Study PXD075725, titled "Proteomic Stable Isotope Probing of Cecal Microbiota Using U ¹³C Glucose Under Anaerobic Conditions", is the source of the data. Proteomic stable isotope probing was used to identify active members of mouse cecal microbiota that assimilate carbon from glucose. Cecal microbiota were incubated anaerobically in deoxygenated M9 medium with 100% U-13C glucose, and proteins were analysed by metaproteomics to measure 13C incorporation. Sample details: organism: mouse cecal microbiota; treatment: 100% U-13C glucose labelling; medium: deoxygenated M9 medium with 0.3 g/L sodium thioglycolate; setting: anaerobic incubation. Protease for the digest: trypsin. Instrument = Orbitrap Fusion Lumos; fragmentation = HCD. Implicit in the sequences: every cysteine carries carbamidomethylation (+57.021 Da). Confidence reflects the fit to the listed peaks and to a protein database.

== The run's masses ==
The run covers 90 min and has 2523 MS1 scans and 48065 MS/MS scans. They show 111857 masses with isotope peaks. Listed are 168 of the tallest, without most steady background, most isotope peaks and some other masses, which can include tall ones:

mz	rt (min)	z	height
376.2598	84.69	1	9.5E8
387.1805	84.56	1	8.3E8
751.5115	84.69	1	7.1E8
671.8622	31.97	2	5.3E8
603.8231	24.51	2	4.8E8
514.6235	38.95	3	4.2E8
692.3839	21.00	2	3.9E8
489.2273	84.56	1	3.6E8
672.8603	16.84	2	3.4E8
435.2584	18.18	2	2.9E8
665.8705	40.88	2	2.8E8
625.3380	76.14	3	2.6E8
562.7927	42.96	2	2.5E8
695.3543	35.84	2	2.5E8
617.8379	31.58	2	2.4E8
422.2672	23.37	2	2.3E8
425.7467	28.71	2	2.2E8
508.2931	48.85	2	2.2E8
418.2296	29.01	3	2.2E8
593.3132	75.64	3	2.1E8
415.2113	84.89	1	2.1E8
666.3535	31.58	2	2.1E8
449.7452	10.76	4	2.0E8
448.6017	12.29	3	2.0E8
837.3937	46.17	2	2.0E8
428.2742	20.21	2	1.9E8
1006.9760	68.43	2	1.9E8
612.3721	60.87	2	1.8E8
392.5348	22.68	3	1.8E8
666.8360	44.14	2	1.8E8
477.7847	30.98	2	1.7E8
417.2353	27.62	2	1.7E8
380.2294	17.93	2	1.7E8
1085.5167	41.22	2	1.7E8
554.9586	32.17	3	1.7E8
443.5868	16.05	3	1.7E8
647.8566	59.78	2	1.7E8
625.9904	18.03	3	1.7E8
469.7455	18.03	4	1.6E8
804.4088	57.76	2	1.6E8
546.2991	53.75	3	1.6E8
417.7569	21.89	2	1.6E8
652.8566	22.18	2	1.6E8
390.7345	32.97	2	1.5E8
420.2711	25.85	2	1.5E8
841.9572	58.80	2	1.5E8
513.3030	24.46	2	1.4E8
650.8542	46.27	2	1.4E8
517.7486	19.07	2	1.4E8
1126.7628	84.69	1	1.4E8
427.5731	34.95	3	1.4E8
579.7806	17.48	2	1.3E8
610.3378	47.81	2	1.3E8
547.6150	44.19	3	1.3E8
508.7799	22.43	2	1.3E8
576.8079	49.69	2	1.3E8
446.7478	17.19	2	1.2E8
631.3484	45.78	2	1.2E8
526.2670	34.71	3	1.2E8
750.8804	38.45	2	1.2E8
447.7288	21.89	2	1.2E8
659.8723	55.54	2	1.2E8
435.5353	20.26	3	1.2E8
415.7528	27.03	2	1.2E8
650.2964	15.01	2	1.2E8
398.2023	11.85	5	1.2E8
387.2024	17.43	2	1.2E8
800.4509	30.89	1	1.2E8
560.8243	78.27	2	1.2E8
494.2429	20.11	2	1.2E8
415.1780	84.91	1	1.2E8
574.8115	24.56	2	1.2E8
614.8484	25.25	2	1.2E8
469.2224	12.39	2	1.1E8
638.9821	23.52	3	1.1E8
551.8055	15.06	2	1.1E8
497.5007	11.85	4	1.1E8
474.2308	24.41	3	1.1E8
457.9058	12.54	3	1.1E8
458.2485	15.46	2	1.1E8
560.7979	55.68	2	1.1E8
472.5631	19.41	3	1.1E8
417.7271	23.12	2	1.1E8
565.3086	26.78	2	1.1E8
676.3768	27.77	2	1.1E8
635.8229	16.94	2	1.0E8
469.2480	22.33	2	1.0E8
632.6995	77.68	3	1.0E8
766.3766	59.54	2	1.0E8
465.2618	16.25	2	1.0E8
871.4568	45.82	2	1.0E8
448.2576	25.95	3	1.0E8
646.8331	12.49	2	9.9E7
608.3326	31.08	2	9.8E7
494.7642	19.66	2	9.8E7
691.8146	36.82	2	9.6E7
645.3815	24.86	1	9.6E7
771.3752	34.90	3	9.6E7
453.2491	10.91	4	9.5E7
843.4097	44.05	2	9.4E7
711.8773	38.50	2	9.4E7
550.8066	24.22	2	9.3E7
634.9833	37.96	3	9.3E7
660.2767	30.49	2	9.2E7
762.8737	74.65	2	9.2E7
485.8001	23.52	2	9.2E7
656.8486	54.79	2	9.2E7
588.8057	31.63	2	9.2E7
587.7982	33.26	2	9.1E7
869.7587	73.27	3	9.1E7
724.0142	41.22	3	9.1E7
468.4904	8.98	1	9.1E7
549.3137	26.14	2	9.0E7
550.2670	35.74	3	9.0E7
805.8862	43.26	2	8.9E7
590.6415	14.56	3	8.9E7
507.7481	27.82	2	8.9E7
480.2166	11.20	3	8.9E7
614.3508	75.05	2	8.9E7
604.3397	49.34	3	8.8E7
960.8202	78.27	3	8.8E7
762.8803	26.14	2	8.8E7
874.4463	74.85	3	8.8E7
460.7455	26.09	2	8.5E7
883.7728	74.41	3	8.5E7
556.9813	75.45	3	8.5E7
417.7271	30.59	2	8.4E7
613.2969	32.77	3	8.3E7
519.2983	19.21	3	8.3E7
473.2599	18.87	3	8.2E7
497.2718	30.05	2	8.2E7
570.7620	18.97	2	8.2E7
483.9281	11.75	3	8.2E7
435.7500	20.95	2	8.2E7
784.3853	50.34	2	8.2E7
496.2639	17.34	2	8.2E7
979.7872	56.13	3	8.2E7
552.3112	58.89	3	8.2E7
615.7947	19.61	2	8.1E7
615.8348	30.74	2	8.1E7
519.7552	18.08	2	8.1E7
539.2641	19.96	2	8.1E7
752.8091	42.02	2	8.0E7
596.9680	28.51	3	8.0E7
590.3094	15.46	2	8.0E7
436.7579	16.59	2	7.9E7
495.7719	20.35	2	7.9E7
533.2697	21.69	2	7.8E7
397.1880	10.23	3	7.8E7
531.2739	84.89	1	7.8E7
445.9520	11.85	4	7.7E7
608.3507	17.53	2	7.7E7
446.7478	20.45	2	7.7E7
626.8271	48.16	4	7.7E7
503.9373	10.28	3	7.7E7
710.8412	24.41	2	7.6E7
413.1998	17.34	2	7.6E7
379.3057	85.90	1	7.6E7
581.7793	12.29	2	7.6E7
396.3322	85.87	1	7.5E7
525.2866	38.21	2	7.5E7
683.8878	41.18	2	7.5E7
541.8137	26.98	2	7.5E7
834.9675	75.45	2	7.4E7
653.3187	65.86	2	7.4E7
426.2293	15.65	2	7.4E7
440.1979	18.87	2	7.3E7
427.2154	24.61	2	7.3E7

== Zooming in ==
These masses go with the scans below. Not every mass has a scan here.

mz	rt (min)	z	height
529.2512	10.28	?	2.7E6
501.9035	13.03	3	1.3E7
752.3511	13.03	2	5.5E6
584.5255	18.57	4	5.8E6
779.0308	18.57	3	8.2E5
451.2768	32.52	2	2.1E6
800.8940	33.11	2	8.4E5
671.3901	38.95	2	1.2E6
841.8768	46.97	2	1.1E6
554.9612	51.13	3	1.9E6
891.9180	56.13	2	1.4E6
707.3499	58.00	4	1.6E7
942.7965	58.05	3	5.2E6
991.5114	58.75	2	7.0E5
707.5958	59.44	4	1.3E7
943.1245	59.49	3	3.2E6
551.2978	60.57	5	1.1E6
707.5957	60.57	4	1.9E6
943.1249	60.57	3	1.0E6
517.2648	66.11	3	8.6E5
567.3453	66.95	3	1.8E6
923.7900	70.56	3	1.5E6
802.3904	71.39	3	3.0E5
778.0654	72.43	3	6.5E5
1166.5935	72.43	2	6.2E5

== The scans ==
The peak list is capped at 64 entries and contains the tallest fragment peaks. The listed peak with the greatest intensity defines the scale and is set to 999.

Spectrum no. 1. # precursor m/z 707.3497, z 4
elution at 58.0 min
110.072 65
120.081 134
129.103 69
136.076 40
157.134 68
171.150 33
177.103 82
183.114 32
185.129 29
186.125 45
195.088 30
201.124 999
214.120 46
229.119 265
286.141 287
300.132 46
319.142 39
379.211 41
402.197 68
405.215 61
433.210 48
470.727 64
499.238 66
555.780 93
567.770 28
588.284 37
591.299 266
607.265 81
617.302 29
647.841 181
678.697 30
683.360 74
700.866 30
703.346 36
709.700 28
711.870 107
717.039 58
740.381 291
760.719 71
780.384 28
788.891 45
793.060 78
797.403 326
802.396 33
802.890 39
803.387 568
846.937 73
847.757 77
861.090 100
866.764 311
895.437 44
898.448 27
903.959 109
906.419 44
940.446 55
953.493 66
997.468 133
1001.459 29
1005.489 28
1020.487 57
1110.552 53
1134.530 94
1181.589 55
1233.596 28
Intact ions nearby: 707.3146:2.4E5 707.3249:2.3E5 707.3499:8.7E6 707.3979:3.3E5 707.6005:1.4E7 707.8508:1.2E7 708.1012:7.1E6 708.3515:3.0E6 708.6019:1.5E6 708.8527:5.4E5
Suggested sequence: DLGFNMDKVNVNGGAIALGHPVGASGCR - 99%
Matched peaks: H immonium (110.072), F immonium (120.081), int AI-CO (157.134), int AI (185.129), int VN-CO (186.125), int GH (195.088), a2 (201.124), int VN (214.120), b2 (229.119), b3 (286.141), int NGGA (300.132), int GFN (319.142), int ALGH (379.211), y8²⁺ (402.197), a4 (405.215), b4 (433.210), y9²⁺ (470.727), y10²⁺ (499.238), y11²⁺ (555.780), b10²⁺ (567.770), y12²⁺ (591.299), y6 (607.265), b11²⁺ (617.302), y13²⁺ (647.841), y21³⁺ (678.697), y14²⁺ (683.360), y15²⁺ (711.870), y22³⁺ (717.039), y16²⁺ (740.381), y23³⁺ (760.719), y17-NH3²⁺ (788.891), y17²⁺ (797.403), y8 (803.387), y18²⁺ (846.937), y25³⁺ (847.757), y26³⁺ (866.764), y19²⁺ (903.959), y9 (940.446), y20²⁺ (953.493), y10 (997.468), b9 (1020.487), y11 (1110.552), b10 (1134.530), y12 (1181.589), b11 (1233.596)

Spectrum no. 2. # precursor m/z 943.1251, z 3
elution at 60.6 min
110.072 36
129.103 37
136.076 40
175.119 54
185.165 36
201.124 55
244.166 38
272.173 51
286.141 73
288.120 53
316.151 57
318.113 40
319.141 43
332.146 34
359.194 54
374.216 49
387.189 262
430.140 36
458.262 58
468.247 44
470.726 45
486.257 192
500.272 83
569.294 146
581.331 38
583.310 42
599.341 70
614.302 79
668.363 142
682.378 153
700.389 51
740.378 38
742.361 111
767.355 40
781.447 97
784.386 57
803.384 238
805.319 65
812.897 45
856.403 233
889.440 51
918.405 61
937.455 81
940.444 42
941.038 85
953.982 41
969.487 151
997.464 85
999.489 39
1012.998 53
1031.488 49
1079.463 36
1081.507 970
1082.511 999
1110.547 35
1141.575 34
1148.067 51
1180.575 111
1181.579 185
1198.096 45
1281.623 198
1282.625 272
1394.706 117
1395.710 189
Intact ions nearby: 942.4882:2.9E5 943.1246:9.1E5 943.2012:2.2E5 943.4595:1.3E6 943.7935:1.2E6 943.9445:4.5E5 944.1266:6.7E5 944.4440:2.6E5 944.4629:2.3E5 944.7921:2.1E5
Compared with scan 1, this peptide measures about 0.98 Da heavier. The peaks in common include that scan's b3, y8, y9, y9²⁺, y10, y11, y12 and y16²⁺. Moved by the same mass, divided by the ion's charge: scan 1's y20²⁺ to 953.982.
Suggested sequence: DLGFNMDKVNVN[Deamidated]GGAIALGHPVGASGCR - 75%; alternatively DLGFNMDKVN[Deamidated]VNGGAIALGHPVGASGCR - 10%
Matched peaks under the best match: H immonium (110.072), y1 (175.119), a2 (201.124), b3 (286.141), y9²⁺ (470.726), y16²⁺ (740.378), b15²⁺ (767.355), y8 (803.384), precursor-NH3³⁺ (937.455), y9 (940.444), y20²⁺ (953.982), y10 (997.464), b20²⁺ (1012.998), y11 (1110.547), y12 (1181.579), y24²⁺ (1198.096)

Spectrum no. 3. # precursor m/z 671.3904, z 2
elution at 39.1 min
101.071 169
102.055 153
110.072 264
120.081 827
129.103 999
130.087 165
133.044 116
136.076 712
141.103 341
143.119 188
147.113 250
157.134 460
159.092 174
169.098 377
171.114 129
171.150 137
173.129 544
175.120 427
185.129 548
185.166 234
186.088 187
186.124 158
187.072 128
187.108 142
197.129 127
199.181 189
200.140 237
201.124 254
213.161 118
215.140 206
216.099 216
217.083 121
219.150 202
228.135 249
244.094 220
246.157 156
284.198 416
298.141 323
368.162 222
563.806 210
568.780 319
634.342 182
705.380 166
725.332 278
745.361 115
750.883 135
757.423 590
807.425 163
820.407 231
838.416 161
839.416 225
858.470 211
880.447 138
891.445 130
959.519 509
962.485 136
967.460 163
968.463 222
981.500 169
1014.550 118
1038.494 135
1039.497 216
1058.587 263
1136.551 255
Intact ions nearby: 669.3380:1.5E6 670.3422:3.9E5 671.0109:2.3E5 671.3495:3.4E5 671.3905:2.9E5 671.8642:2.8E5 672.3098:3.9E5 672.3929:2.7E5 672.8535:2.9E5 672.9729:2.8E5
Suggested sequence: AIVVTTPEVSAVR - 99%
Matched peaks: E immonium (102.055), a2 (157.134), y1 (175.120), b2 (185.129), b3 (284.198), y7 (757.423), y8 (858.470), y9 (959.519), y10 (1058.587)

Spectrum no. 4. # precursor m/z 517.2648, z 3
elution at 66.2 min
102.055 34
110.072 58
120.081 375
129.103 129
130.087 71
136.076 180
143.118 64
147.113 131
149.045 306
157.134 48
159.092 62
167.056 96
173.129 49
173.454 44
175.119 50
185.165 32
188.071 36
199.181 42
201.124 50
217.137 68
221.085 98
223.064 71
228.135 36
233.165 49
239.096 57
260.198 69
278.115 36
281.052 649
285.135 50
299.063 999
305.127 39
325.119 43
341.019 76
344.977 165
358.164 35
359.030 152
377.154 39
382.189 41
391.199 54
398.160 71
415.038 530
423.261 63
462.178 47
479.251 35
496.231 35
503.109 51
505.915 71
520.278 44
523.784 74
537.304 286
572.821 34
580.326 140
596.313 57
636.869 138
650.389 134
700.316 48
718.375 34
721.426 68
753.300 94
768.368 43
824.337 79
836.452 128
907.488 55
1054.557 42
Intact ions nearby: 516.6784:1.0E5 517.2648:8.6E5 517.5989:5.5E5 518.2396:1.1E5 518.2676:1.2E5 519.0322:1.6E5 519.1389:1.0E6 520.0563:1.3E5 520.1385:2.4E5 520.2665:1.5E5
Suggested sequence: NPFHFADALNYIK - 99%
Matched peaks: H immonium (110.072), F immonium (120.081), y1-H2O (129.103), y1-NH3 (130.087), Y immonium (136.076), y1 (147.113), y2 (260.198), int PFH (382.189), int LNY (391.199), y3 (423.261), y12³⁺ (479.251), b4 (496.231), y4-NH3 (520.278), y4 (537.304), y10²⁺ (596.313), y5 (650.389), y12²⁺ (718.375), y6 (721.426), y7 (836.452), y8 (907.488), y9 (1054.557)

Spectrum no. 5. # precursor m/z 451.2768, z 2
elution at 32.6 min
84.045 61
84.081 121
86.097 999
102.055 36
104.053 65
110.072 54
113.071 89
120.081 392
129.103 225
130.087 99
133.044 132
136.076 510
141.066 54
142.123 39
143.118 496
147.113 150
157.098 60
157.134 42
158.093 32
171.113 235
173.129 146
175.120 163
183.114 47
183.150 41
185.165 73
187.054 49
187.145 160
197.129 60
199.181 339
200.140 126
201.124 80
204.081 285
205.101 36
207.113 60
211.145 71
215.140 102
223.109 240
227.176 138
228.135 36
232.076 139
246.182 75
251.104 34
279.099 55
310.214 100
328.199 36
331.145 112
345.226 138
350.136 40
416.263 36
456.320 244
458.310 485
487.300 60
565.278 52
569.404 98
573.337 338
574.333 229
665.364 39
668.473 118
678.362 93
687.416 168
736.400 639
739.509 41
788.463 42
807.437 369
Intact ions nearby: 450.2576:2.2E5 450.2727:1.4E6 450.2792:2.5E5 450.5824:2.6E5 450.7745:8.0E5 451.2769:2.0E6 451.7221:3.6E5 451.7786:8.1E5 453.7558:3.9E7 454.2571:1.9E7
Suggested sequence: LTISAAGLR - 99%
Matched peaks: L/I immonium (86.097), y1-NH3 (158.093), y1 (175.120), a2 (187.145), b2-H2O (197.129), b2 (215.140), b3-H2O (310.214), y3-NH3 (328.199), y3 (345.226), y4 (416.263), y5 (487.300), y6 (574.333), y7 (687.416), y8 (788.463)
Apparently also in the isolation window: CAVLPLVK [z=2] - y1 (147.113), b2 (232.076), y2 (246.182), b3 (331.145), y4 (456.320), y5 (569.404), y6 (668.473), y7 (739.509)

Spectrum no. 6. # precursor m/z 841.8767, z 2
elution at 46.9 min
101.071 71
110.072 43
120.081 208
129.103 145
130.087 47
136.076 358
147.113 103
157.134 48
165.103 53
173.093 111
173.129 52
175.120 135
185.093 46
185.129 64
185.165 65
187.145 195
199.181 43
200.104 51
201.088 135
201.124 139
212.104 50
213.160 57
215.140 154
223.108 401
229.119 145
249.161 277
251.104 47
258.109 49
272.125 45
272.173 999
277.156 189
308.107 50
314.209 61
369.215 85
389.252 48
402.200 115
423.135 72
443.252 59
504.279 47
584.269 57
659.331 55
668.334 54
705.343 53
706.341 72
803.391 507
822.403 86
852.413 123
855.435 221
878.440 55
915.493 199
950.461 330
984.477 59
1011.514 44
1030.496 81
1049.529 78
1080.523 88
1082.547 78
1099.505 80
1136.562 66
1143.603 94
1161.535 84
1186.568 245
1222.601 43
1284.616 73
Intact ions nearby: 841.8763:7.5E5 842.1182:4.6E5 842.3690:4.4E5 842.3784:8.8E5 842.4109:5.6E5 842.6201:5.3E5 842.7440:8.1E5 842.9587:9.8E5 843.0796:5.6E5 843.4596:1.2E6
Suggested sequence: YLFCDEPNSGLDPR - 90%
Matched peaks: F immonium (120.081), Y immonium (136.076), y1 (175.120), a2 (249.161), y2 (272.173), b2 (277.156), int FCD (423.135), int PNSGLD (584.269), y8 (855.435), y9 (984.477), y10 (1099.505)

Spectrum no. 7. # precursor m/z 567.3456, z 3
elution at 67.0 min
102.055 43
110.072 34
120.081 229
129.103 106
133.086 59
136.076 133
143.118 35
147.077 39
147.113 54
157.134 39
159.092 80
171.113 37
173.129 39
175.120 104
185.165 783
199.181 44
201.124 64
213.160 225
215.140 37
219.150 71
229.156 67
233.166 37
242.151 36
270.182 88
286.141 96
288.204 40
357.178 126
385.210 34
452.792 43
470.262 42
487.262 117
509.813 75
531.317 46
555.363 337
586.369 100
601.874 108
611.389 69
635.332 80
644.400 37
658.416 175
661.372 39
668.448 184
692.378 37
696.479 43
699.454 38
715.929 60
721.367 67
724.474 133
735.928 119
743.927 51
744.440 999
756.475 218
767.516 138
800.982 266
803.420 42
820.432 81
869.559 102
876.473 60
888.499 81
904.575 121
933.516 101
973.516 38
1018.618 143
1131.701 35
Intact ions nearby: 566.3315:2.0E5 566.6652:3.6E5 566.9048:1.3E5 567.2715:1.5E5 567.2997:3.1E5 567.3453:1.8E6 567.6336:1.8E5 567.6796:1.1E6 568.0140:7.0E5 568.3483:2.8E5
Suggested sequence: none found

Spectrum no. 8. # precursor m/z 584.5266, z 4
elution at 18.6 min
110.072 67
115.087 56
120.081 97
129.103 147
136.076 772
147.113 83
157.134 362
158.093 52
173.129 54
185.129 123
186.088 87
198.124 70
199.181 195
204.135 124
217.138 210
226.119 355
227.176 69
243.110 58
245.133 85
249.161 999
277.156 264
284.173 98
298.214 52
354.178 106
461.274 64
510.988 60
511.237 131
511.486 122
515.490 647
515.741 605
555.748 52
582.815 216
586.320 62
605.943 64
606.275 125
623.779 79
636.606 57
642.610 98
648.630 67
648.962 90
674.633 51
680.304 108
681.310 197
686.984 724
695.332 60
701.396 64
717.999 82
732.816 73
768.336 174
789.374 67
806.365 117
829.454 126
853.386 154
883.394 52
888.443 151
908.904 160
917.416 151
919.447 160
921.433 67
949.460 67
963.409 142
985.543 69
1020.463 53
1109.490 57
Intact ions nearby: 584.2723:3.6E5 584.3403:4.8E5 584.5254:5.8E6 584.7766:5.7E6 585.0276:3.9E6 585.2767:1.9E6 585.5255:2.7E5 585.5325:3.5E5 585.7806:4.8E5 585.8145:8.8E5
Suggested sequence: YLPQQGIASMHCSANTDKEGK - 99%
Matched peaks: H immonium (110.072), y1-H2O (129.103), Y immonium (136.076), y1 (147.113), int IA-CO (157.134), int QG-CO (158.093), int IA (185.129), int QG (186.088), int PQ-CO (198.124), y2 (204.135), int PQ (226.119), a2 (249.161), b2 (277.156), int PQQ (354.178), y4 (461.274), y19⁴⁺ (515.490), y19⁴⁺+i (515.741), y11²⁺ (623.779), y19³⁺ (686.984), y13²⁺ (732.816), y14²⁺ (768.336), y16²⁺ (853.386), y17-NH3²⁺ (908.904), y17²⁺ (917.416), y9 (949.460), y10 (1109.490)

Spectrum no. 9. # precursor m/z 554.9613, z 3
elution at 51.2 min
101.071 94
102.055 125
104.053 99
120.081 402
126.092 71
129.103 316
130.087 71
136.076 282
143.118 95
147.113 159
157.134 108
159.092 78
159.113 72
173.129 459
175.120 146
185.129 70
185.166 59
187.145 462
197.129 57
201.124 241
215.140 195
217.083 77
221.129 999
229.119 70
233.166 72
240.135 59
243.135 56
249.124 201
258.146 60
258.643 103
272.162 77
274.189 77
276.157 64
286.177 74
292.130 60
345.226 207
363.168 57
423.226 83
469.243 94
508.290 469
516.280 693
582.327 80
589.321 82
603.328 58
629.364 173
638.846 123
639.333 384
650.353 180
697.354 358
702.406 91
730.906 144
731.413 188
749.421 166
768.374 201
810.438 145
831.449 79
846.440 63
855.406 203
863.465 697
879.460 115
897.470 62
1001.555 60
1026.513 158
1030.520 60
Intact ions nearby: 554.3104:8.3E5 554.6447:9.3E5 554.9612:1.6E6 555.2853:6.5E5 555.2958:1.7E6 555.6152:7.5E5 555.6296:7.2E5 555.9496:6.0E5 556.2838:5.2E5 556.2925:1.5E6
Suggested sequence: TIAFSIADSQLPSNAK - 80%; alternatively TIAFSITDGQLPSNAK - 10%
Matched peaks under the best match: Q immonium (101.071), F immonium (120.081), y1-H2O (129.103), y1-NH3 (130.087), y1 (147.113), a2 (187.145), b2-H2O (197.129), y2-NH3 (201.124), b2 (215.140), y5²⁺ (258.643), int SIA (272.162), b3 (286.177), y5 (516.280), y6 (629.364), y10 (1030.520)
Apparently also in the isolation window: KGGPELDLSEMYAVR [z=3] - y1 (175.120), y2 (274.189), y3 (345.226), b5 (469.243), y4 (508.290), b6 (582.327), y5 (639.333), b7 (697.354), y6 (768.374), b8 (810.438), y7 (855.406), b9 (897.470), b10 (1026.513)

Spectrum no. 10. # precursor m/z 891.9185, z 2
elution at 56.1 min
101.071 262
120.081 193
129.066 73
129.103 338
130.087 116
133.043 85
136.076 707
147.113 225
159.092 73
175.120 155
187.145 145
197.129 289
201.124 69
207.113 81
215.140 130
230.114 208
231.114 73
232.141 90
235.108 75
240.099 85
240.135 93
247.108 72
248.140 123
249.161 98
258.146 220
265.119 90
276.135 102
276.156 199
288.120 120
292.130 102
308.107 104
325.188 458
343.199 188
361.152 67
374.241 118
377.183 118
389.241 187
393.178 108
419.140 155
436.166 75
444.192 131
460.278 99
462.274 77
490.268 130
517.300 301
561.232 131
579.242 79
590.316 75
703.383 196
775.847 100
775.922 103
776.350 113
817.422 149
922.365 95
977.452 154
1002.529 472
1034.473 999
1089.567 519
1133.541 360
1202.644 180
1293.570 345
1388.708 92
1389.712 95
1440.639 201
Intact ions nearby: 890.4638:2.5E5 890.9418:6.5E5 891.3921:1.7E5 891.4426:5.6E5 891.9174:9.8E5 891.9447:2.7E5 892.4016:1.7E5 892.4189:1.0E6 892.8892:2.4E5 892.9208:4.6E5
Suggested sequence: LTQFCVGCNWGAIEK - 99%
Matched peaks: Q immonium (101.071), F immonium (120.081), int GA (129.066), y1-H2O (129.103), y1-NH3 (130.087), C(cam) immonium (133.043), y1 (147.113), W immonium (159.092), a2 (187.145), b2-H2O (197.129), b2 (215.140), int TQ (230.114), int QF-CO (248.140), y2-H2O (258.146), int QF (276.135), y2 (276.156), int FC (308.107), b3-H2O (325.188), b3 (343.199), int TQF (377.183), y3 (389.241), int QFC (436.166), y4 (460.278), a4 (462.274), b4 (490.268), y5 (517.300), y6 (703.383), y13-H2O²⁺ (775.847), y13-H2O²⁺+i (776.350), y7 (817.422), y8 (977.452), y9 (1034.473), y10 (1133.541), y11 (1293.570), y12 (1440.639)

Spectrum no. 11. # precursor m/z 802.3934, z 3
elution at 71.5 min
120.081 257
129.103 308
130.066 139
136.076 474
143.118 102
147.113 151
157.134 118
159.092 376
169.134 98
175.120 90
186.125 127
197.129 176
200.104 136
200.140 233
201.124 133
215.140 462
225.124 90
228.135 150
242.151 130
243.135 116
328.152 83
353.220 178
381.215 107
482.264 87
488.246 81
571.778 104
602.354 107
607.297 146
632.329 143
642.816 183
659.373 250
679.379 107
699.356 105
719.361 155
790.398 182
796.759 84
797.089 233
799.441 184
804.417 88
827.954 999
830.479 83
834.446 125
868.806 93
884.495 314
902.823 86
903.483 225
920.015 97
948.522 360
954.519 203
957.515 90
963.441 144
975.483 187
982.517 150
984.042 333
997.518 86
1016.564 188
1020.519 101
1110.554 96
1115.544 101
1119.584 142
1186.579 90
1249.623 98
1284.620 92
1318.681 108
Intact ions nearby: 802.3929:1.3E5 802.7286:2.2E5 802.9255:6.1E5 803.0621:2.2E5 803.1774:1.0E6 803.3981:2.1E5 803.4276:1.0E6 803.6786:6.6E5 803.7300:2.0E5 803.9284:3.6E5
Suggested sequence: WSDDAYLGVVLASEGYPGSYKK - 60%
Matched peaks: y1-H2O (129.103), Y immonium (136.076), y1 (147.113), W immonium (159.092), y6 (679.379), y10 (1115.544), y11 (1186.579)

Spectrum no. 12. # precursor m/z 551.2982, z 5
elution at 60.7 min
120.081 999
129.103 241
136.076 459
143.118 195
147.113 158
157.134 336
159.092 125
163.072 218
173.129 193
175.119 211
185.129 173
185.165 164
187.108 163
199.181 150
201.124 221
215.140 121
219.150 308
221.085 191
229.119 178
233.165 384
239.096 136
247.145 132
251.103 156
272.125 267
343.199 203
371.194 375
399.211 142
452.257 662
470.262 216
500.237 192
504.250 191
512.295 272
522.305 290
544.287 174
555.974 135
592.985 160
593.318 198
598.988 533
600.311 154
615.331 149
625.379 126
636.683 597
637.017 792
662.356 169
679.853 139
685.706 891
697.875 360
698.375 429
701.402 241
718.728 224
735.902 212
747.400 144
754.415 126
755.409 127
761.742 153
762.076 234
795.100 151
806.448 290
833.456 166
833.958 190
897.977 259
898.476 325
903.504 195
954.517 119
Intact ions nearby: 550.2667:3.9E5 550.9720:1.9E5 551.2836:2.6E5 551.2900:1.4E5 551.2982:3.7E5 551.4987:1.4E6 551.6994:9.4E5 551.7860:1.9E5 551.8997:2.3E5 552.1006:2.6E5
Suggested sequence: VGDVVEVFIENQEDKKGQLILSHR - 99%
Matched peaks: F immonium (120.081), a2 (129.103), int LS-CO (173.129), y1 (175.119), int LS (201.124), int VF-CO (219.150), int VE (229.119), int VF (247.145), b3 (272.125), a4 (343.199), b4 (371.194), y3 (399.211), b5 (470.262), int FIEN (504.250), y4 (512.295), y14³⁺ (555.974), y15³⁺ (598.988), y5 (625.379), y16³⁺ (636.683), y16³⁺+i (637.017), y17³⁺ (685.706), b7 (698.375), y18³⁺ (718.728), y19³⁺ (761.742), y19³⁺+i (762.076), y14²⁺ (833.456), y14²⁺+i (833.958), y15²⁺ (897.977), y15²⁺+i (898.476), y16²⁺ (954.517)

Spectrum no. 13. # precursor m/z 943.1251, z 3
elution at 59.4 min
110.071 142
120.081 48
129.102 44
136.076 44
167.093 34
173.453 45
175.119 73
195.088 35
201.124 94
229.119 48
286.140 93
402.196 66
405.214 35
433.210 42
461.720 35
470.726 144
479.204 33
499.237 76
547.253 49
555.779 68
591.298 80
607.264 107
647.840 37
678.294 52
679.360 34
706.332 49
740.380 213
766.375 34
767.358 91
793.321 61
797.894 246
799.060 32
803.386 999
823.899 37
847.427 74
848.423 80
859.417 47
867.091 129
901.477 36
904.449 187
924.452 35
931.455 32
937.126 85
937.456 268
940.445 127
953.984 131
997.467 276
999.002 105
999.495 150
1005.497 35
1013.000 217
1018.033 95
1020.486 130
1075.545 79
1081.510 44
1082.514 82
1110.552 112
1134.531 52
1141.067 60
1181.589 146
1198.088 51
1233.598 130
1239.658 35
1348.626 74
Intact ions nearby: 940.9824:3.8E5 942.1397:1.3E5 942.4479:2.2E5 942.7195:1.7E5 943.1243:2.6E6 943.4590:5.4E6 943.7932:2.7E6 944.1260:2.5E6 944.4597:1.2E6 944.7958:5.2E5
Relative to scan 1, this peptide measures about 0.98 Da heavier. Shared peaks include scan 1's y10, y10²⁺, y11, y11²⁺, y12, y12²⁺, y13²⁺ and y16²⁺. Shifted by that mass, divided by the ion's charge: that scan's y17²⁺ to 797.894, y18²⁺ to 847.427, y19²⁺ to 904.449, y20²⁺ to 953.984, y26³⁺ to 867.091.
Suggested sequence: DLGFNMDKVNVN[Deamidated]GGAIALGHPVGASGCR - 99%
Matched peaks: H immonium (110.071), F immonium (120.081), int GH-CO (167.093), y1 (175.119), int GH (195.088), a2 (201.124), b2 (229.119), b3 (286.140), y8²⁺ (402.196), a4 (405.214), b4 (433.210), y9-H2O²⁺ (461.720), y9²⁺ (470.726), y4 (479.204), y10²⁺ (499.237), b5 (547.253), y11²⁺ (555.779), y12²⁺ (591.298), y6 (607.264), y13²⁺ (647.840), b6 (678.294), y7 (706.332), y16²⁺ (740.380), b15²⁺ (767.358), b7 (793.321), y17²⁺ (797.894), y8 (803.386), b16²⁺ (823.899), y18²⁺ (847.427), b17²⁺ (859.417), y26³⁺ (867.091), y19²⁺ (904.449), precursor-H2O³⁺ (937.126), precursor-NH3³⁺ (937.456), y9 (940.445), y20²⁺ (953.984), y10 (997.467), b20²⁺ (1013.000), y21²⁺ (1018.033), b9 (1020.486), y22²⁺ (1075.545), y11 (1110.552), b10 (1134.531), y23²⁺ (1141.067), y12 (1181.589), y24²⁺ (1198.088), b11 (1233.598), b12 (1348.626)

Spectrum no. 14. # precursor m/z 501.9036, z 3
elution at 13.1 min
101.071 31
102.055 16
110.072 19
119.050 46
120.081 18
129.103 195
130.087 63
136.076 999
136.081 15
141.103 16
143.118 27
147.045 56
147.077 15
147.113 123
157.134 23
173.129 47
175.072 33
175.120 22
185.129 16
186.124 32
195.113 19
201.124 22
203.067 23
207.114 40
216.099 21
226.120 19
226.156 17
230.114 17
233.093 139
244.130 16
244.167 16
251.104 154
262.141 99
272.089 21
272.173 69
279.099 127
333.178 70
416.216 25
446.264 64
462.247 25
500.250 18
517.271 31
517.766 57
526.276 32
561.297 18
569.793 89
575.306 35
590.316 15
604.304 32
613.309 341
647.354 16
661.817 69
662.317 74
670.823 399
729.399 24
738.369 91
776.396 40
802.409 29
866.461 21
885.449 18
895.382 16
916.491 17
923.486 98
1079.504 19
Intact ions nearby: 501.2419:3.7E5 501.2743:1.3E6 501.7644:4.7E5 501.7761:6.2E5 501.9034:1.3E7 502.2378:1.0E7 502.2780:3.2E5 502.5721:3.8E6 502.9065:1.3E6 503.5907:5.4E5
Suggested sequence: YDSSQGKYELADK - 99%
Matched peaks: Q immonium (101.071), E immonium (102.055), y1-H2O (129.103), y1-NH3 (130.087), Y immonium (136.076), int SS-CO (147.077), y1 (147.113), int LA-CO (157.134), int SS (175.072), int LA (185.129), int GK (186.124), int DS (203.067), int SQ (216.099), y2-H2O (244.130), a2 (251.104), y2 (262.141), b2 (279.099), y3 (333.178), y4 (446.264), y8²⁺ (462.247), y9-H2O²⁺ (517.271), y9-NH3²⁺ (517.766), y9²⁺ (526.276), y10²⁺ (569.793), y5 (575.306), y11-H2O²⁺ (604.304), y11²⁺ (613.309), y12-H2O²⁺ (661.817), y12-H2O²⁺+i (662.317), y12²⁺ (670.823), y6 (738.369), y7 (866.461), y8 (923.486)

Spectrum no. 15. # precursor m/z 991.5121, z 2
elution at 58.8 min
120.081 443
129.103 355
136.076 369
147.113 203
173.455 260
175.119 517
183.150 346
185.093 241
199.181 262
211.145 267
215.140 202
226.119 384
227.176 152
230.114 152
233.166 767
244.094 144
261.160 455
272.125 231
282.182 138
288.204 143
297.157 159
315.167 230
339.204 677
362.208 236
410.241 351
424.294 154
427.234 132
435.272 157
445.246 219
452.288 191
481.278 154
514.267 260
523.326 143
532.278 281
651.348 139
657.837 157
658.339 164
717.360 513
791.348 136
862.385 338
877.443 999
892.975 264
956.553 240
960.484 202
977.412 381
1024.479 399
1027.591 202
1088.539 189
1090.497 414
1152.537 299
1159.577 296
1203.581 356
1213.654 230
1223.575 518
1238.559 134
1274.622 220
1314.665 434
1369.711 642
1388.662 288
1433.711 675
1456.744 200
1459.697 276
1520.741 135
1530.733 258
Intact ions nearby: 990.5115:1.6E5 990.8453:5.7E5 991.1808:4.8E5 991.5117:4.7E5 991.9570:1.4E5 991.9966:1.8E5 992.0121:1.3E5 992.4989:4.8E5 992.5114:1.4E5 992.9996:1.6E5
Suggested sequence: LPQIAANALLDACTGSNPR - 99%
Matched peaks: y1 (175.119), a2 (183.150), b2 (211.145), b3 (339.204), int PQIA (410.241), a4 (424.294), b4 (452.288), int PQIAA (481.278), b5 (523.326), y7 (791.348), y8 (862.385), y17-H2O²⁺ (877.443), y9 (977.412), y10 (1090.497), y11 (1203.581), y12 (1274.622), y13 (1388.662), y14 (1459.697), y15 (1530.733)

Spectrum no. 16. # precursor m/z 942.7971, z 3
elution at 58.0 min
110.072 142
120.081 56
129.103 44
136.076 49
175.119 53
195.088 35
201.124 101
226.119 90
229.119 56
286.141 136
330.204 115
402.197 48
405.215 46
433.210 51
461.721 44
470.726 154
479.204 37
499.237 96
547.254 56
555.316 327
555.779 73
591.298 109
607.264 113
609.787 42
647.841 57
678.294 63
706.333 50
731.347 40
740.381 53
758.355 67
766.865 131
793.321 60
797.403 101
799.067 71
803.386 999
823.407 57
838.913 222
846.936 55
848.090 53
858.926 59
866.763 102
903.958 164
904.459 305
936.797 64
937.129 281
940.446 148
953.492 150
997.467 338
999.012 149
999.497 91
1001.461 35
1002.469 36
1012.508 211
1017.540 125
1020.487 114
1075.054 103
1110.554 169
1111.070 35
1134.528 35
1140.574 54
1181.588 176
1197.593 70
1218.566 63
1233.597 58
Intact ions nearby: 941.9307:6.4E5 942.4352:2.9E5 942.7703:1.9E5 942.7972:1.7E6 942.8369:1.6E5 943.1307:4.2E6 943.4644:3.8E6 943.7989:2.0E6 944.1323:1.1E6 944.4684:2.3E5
Same neutral mass as scan 1, at another charge and at about the same time. The peaks in common include that scan's y12²⁺, y13²⁺, y16²⁺, y17²⁺, y18²⁺, y19²⁺, y20²⁺ and y26³⁺.
Suggested sequence: DLGFNMDKVNVNGGAIALGHPVGASGCR - 99%
Matched peaks: H immonium (110.072), F immonium (120.081), y1 (175.119), int GH (195.088), a2 (201.124), b2 (229.119), b3 (286.141), y8²⁺ (402.197), a4 (405.215), b4 (433.210), y9-H2O²⁺ (461.721), y9²⁺ (470.726), y4 (479.204), y10²⁺ (499.237), b5 (547.254), y11²⁺ (555.779), y12²⁺ (591.298), y6 (607.264), y13²⁺ (647.841), b6 (678.294), y7 (706.333), b14²⁺ (731.347), y16²⁺ (740.381), b15-NH3²⁺ (758.355), b15²⁺ (766.865), b7 (793.321), y17²⁺ (797.403), y8 (803.386), b16²⁺ (823.407), y18²⁺ (846.936), b17²⁺ (858.926), y26³⁺ (866.763), y19²⁺ (903.958), y27³⁺ (904.459), precursor-H2O³⁺ (936.797), precursor-NH3³⁺ (937.129), y9 (940.446), y20²⁺ (953.492), y10 (997.467), b9-H2O (1002.469), b20²⁺ (1012.508), y21²⁺ (1017.540), b9 (1020.487), y22²⁺ (1075.054), y11 (1110.554), b10 (1134.528), y23²⁺ (1140.574), y12 (1181.588), y24²⁺ (1197.593), b11 (1233.597)

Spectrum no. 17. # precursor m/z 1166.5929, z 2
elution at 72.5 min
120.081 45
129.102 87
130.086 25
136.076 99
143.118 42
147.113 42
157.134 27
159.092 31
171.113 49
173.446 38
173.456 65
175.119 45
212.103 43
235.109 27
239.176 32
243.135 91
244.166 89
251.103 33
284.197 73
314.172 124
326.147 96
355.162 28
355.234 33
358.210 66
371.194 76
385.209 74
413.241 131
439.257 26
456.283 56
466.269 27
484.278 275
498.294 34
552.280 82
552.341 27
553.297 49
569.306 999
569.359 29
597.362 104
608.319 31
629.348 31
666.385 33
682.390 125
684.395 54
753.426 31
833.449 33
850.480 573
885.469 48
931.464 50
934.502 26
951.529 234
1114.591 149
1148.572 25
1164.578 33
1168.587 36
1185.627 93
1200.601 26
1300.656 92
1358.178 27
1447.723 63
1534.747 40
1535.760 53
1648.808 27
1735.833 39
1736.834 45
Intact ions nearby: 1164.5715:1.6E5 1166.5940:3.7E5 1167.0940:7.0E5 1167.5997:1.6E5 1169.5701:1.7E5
Suggested sequence: AVIEALSNSFDAYTPALPNNPK - 99%
Matched peaks: F immonium (120.081), y1-H2O (129.102), y1-NH3 (130.086), Y immonium (136.076), a2 (143.118), y1 (147.113), b2 (171.113), int PN (212.103), int SF (235.109), int IE (243.135), y2 (244.166), b3 (284.197), int IEA (314.172), int PNN (326.147), y3 (358.210), b4 (413.241), a5 (456.283), b5-H2O (466.269), b5 (484.278), y5-NH3 (552.280), y5 (569.306), b6 (597.362), b7-H2O (666.385), y6 (682.390), b7 (684.395), y7 (753.426), y8-NH3 (833.449), y8 (850.480), b9 (885.469), y9-NH3 (934.502), y9 (951.529), y10 (1114.591), y11 (1185.627), b12-H2O (1200.601), y12 (1300.656), y13 (1447.723), y14 (1534.747), y14+i (1535.760), y15 (1648.808), y16 (1735.833), y16+i (1736.834)

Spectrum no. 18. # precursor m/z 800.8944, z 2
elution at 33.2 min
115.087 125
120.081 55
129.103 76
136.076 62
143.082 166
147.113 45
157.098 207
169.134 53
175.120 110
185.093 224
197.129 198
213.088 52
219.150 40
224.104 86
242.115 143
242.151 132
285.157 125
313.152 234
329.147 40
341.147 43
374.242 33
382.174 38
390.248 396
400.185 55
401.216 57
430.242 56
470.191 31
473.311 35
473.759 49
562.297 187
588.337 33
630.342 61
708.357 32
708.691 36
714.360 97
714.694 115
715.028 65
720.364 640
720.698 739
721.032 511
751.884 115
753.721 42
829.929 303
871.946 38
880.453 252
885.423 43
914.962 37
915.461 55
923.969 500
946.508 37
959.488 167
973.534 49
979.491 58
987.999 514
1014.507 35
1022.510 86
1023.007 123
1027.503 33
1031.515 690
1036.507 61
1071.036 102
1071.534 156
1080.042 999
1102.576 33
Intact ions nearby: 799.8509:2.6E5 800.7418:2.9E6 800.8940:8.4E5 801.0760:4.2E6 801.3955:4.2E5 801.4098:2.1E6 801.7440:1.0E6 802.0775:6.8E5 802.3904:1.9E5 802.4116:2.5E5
Suggested sequence: ASPDQESNALDVNLK - 90%
Matched peaks: y1-H2O (129.103), y1 (147.113), y3 (374.242), y4 (473.311), y5 (588.337), y9 (973.534), y10 (1102.576)
Apparently also in the isolation window: AAVPSGASTGVNEALELRDGDKSR [z=3] - b2 (143.082), y1 (175.120), b3 (242.151), y3 (390.248), y5 (562.297), y8 (946.508)

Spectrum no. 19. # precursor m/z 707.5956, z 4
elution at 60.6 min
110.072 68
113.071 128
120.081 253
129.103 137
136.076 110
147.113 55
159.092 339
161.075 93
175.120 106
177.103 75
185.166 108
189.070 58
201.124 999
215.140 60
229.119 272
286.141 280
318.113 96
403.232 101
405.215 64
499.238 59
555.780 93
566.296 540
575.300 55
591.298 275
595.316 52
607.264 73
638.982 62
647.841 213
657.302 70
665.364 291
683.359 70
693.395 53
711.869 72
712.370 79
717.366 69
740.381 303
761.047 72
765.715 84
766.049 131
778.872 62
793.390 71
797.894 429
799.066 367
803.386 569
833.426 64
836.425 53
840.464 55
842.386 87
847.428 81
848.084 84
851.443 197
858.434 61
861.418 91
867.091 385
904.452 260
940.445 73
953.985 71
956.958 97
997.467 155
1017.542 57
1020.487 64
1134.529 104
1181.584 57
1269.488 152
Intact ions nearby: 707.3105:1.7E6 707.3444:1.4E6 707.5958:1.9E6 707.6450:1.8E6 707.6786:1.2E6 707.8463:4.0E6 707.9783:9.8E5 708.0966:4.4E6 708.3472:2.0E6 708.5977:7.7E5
Same neutral mass as scan 13, at another charge. Recurring here: that scan's y12²⁺, y13²⁺, y16²⁺, y17²⁺, y18²⁺, y19²⁺, y20²⁺ and y26³⁺.
Suggested sequence: DLGFNMDKVNVN[Deamidated]GGAIALGHPVGASGCR - 99%
Matched peaks: H immonium (110.072), F immonium (120.081), y1 (175.120), a2 (201.124), b2 (229.119), b3 (286.141), y10²⁺ (499.238), y11²⁺ (555.780), y12²⁺ (591.298), y6 (607.264), y13²⁺ (647.841), y14²⁺ (683.359), y15²⁺ (711.869), y15²⁺+i (712.370), y22³⁺ (717.366), y16²⁺ (740.381), y23³⁺ (761.047), y17²⁺ (797.894), y24³⁺ (799.066), y8 (803.386), y18²⁺ (847.428), y25³⁺ (848.084), y26³⁺ (867.091), y19²⁺ (904.452), y9 (940.445), y20²⁺ (953.985), y10 (997.467), b9 (1020.487), b10 (1134.529), y12 (1181.584)

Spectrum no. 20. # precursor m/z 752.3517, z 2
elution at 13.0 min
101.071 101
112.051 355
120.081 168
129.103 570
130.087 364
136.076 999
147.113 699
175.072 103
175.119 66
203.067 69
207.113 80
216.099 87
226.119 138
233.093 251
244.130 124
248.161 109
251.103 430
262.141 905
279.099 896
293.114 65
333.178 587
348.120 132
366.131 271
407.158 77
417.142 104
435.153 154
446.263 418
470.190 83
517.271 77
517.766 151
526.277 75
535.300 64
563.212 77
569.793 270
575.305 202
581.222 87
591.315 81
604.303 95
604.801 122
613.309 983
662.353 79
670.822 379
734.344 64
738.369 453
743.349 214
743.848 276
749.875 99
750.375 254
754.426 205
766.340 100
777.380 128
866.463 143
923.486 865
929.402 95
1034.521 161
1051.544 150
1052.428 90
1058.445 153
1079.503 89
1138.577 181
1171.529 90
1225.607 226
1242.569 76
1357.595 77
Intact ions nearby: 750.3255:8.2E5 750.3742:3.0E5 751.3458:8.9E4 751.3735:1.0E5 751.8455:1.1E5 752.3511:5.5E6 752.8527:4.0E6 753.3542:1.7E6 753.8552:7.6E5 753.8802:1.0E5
Same neutral mass as scan 14, at another charge and at about the same time. Shared peaks include scan 14's y5, y6, y7, y8, y9²⁺, y10²⁺, y11²⁺ and y12²⁺.
Suggested sequence: YDSSQGKYELADK - 99%
Matched peaks: Q immonium (101.071), y1-H2O (129.103), y1-NH3 (130.087), Y immonium (136.076), y1 (147.113), int SS (175.072), int DS (203.067), int SQ (216.099), y2-H2O (244.130), a2 (251.103), y2 (262.141), b2 (279.099), int YE (293.114), y3 (333.178), b3-H2O (348.120), b3 (366.131), b4-H2O (435.153), y4 (446.263), y9-H2O²⁺ (517.271), y9-NH3²⁺ (517.766), y9²⁺ (526.277), b5-H2O (563.212), y10²⁺ (569.793), y5 (575.305), b5 (581.222), y11-H2O²⁺ (604.303), y11-NH3²⁺ (604.801), y11²⁺ (613.309), y12²⁺ (670.822), y6 (738.369), precursor-H2O²⁺ (743.349), precursor-NH3²⁺ (743.848), b7 (766.340), y7 (866.463), y8 (923.486), b8 (929.402), y9-NH3 (1034.521), y9 (1051.544), b9 (1058.445), y10 (1138.577), b10 (1171.529), y11 (1225.607), b11 (1242.569), b12 (1357.595)

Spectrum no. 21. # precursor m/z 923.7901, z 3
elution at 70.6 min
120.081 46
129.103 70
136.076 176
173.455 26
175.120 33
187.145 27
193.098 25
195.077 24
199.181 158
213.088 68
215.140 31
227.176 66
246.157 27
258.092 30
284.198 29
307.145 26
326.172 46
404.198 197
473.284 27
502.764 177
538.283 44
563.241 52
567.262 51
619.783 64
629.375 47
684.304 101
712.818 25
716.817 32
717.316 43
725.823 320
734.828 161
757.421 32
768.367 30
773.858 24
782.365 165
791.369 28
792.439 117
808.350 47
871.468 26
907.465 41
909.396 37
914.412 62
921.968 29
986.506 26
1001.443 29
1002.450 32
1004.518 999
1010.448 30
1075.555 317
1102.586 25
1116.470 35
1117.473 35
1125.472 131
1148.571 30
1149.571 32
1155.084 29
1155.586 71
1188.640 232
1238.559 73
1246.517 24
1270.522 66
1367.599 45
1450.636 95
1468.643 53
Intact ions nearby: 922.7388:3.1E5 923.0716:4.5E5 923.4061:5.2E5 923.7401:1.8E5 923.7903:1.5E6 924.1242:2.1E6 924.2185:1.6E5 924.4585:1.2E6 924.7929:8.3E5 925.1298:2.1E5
Suggested sequence: KGSENYETTDLETILAPDYGVNIAR - 99%
Matched peaks: Y immonium (136.076), y1 (175.120), int TI-CO (187.145), int IL-CO (199.181), int PD (213.088), int TI (215.140), int IL (227.176), y2 (246.157), y4 (473.284), y9²⁺ (502.764), y10²⁺ (538.283), b10²⁺ (563.241), b11²⁺ (619.783), y6 (629.375), b12²⁺ (684.304), b13-H2O²⁺ (725.823), b13²⁺ (734.828), b14-H2O²⁺ (782.365), b14²⁺ (791.369), y7 (792.439), b7 (808.350), y16-H2O²⁺ (871.468), y8 (907.465), b8 (909.396), y9-H2O (986.506), y9 (1004.518), b9 (1010.448), y10 (1075.555), b10 (1125.472), y11 (1188.640), b11 (1238.559), b12 (1367.599), b13-H2O (1450.636), b13 (1468.643)

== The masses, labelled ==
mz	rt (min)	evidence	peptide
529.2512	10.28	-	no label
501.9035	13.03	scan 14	YDSSQGKYELADK
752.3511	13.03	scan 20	YDSSQGKYELADK
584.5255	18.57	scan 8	YLPQQGIASMHCSANTDKEGK
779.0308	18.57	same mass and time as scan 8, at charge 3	YLPQQGIASMHCSANTDKEGK
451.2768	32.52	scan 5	LTISAAGLR
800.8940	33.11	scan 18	ASPDQESNALDVNLK
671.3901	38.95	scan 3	AIVVTTPEVSAVR
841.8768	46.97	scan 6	YLFCDEPNSGLDPR
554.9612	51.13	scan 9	TIAFSIADSQLPSNAK (uncertain)
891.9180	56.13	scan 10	LTQFCVGCNWGAIEK
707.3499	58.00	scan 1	DLGFNMDKVNVNGGAIALGHPVGASGCR
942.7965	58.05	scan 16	DLGFNMDKVNVNGGAIALGHPVGASGCR
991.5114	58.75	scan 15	LPQIAANALLDACTGSNPR
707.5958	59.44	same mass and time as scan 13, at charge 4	DLGFNMDKVNVN[Deamidated]GGAIALGHPVGASGCR
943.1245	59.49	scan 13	DLGFNMDKVNVN[Deamidated]GGAIALGHPVGASGCR
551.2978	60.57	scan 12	VGDVVEVFIENQEDKKGQLILSHR
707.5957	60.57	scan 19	DLGFNMDKVNVN[Deamidated]GGAIALGHPVGASGCR
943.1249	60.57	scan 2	DLGFNMDKVNVN[Deamidated]GGAIALGHPVGASGCR (site uncertain)
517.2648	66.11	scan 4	NPFHFADALNYIK
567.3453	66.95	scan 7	no label
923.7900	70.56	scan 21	KGSENYETTDLETILAPDYGVNIAR
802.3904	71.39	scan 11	WSDDAYLGVVLASEGYPGSYKK (uncertain)
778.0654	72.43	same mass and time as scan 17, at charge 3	AVIEALSNSFDAYTPALPNNPK
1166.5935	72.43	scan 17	AVIEALSNSFDAYTPALPNNPK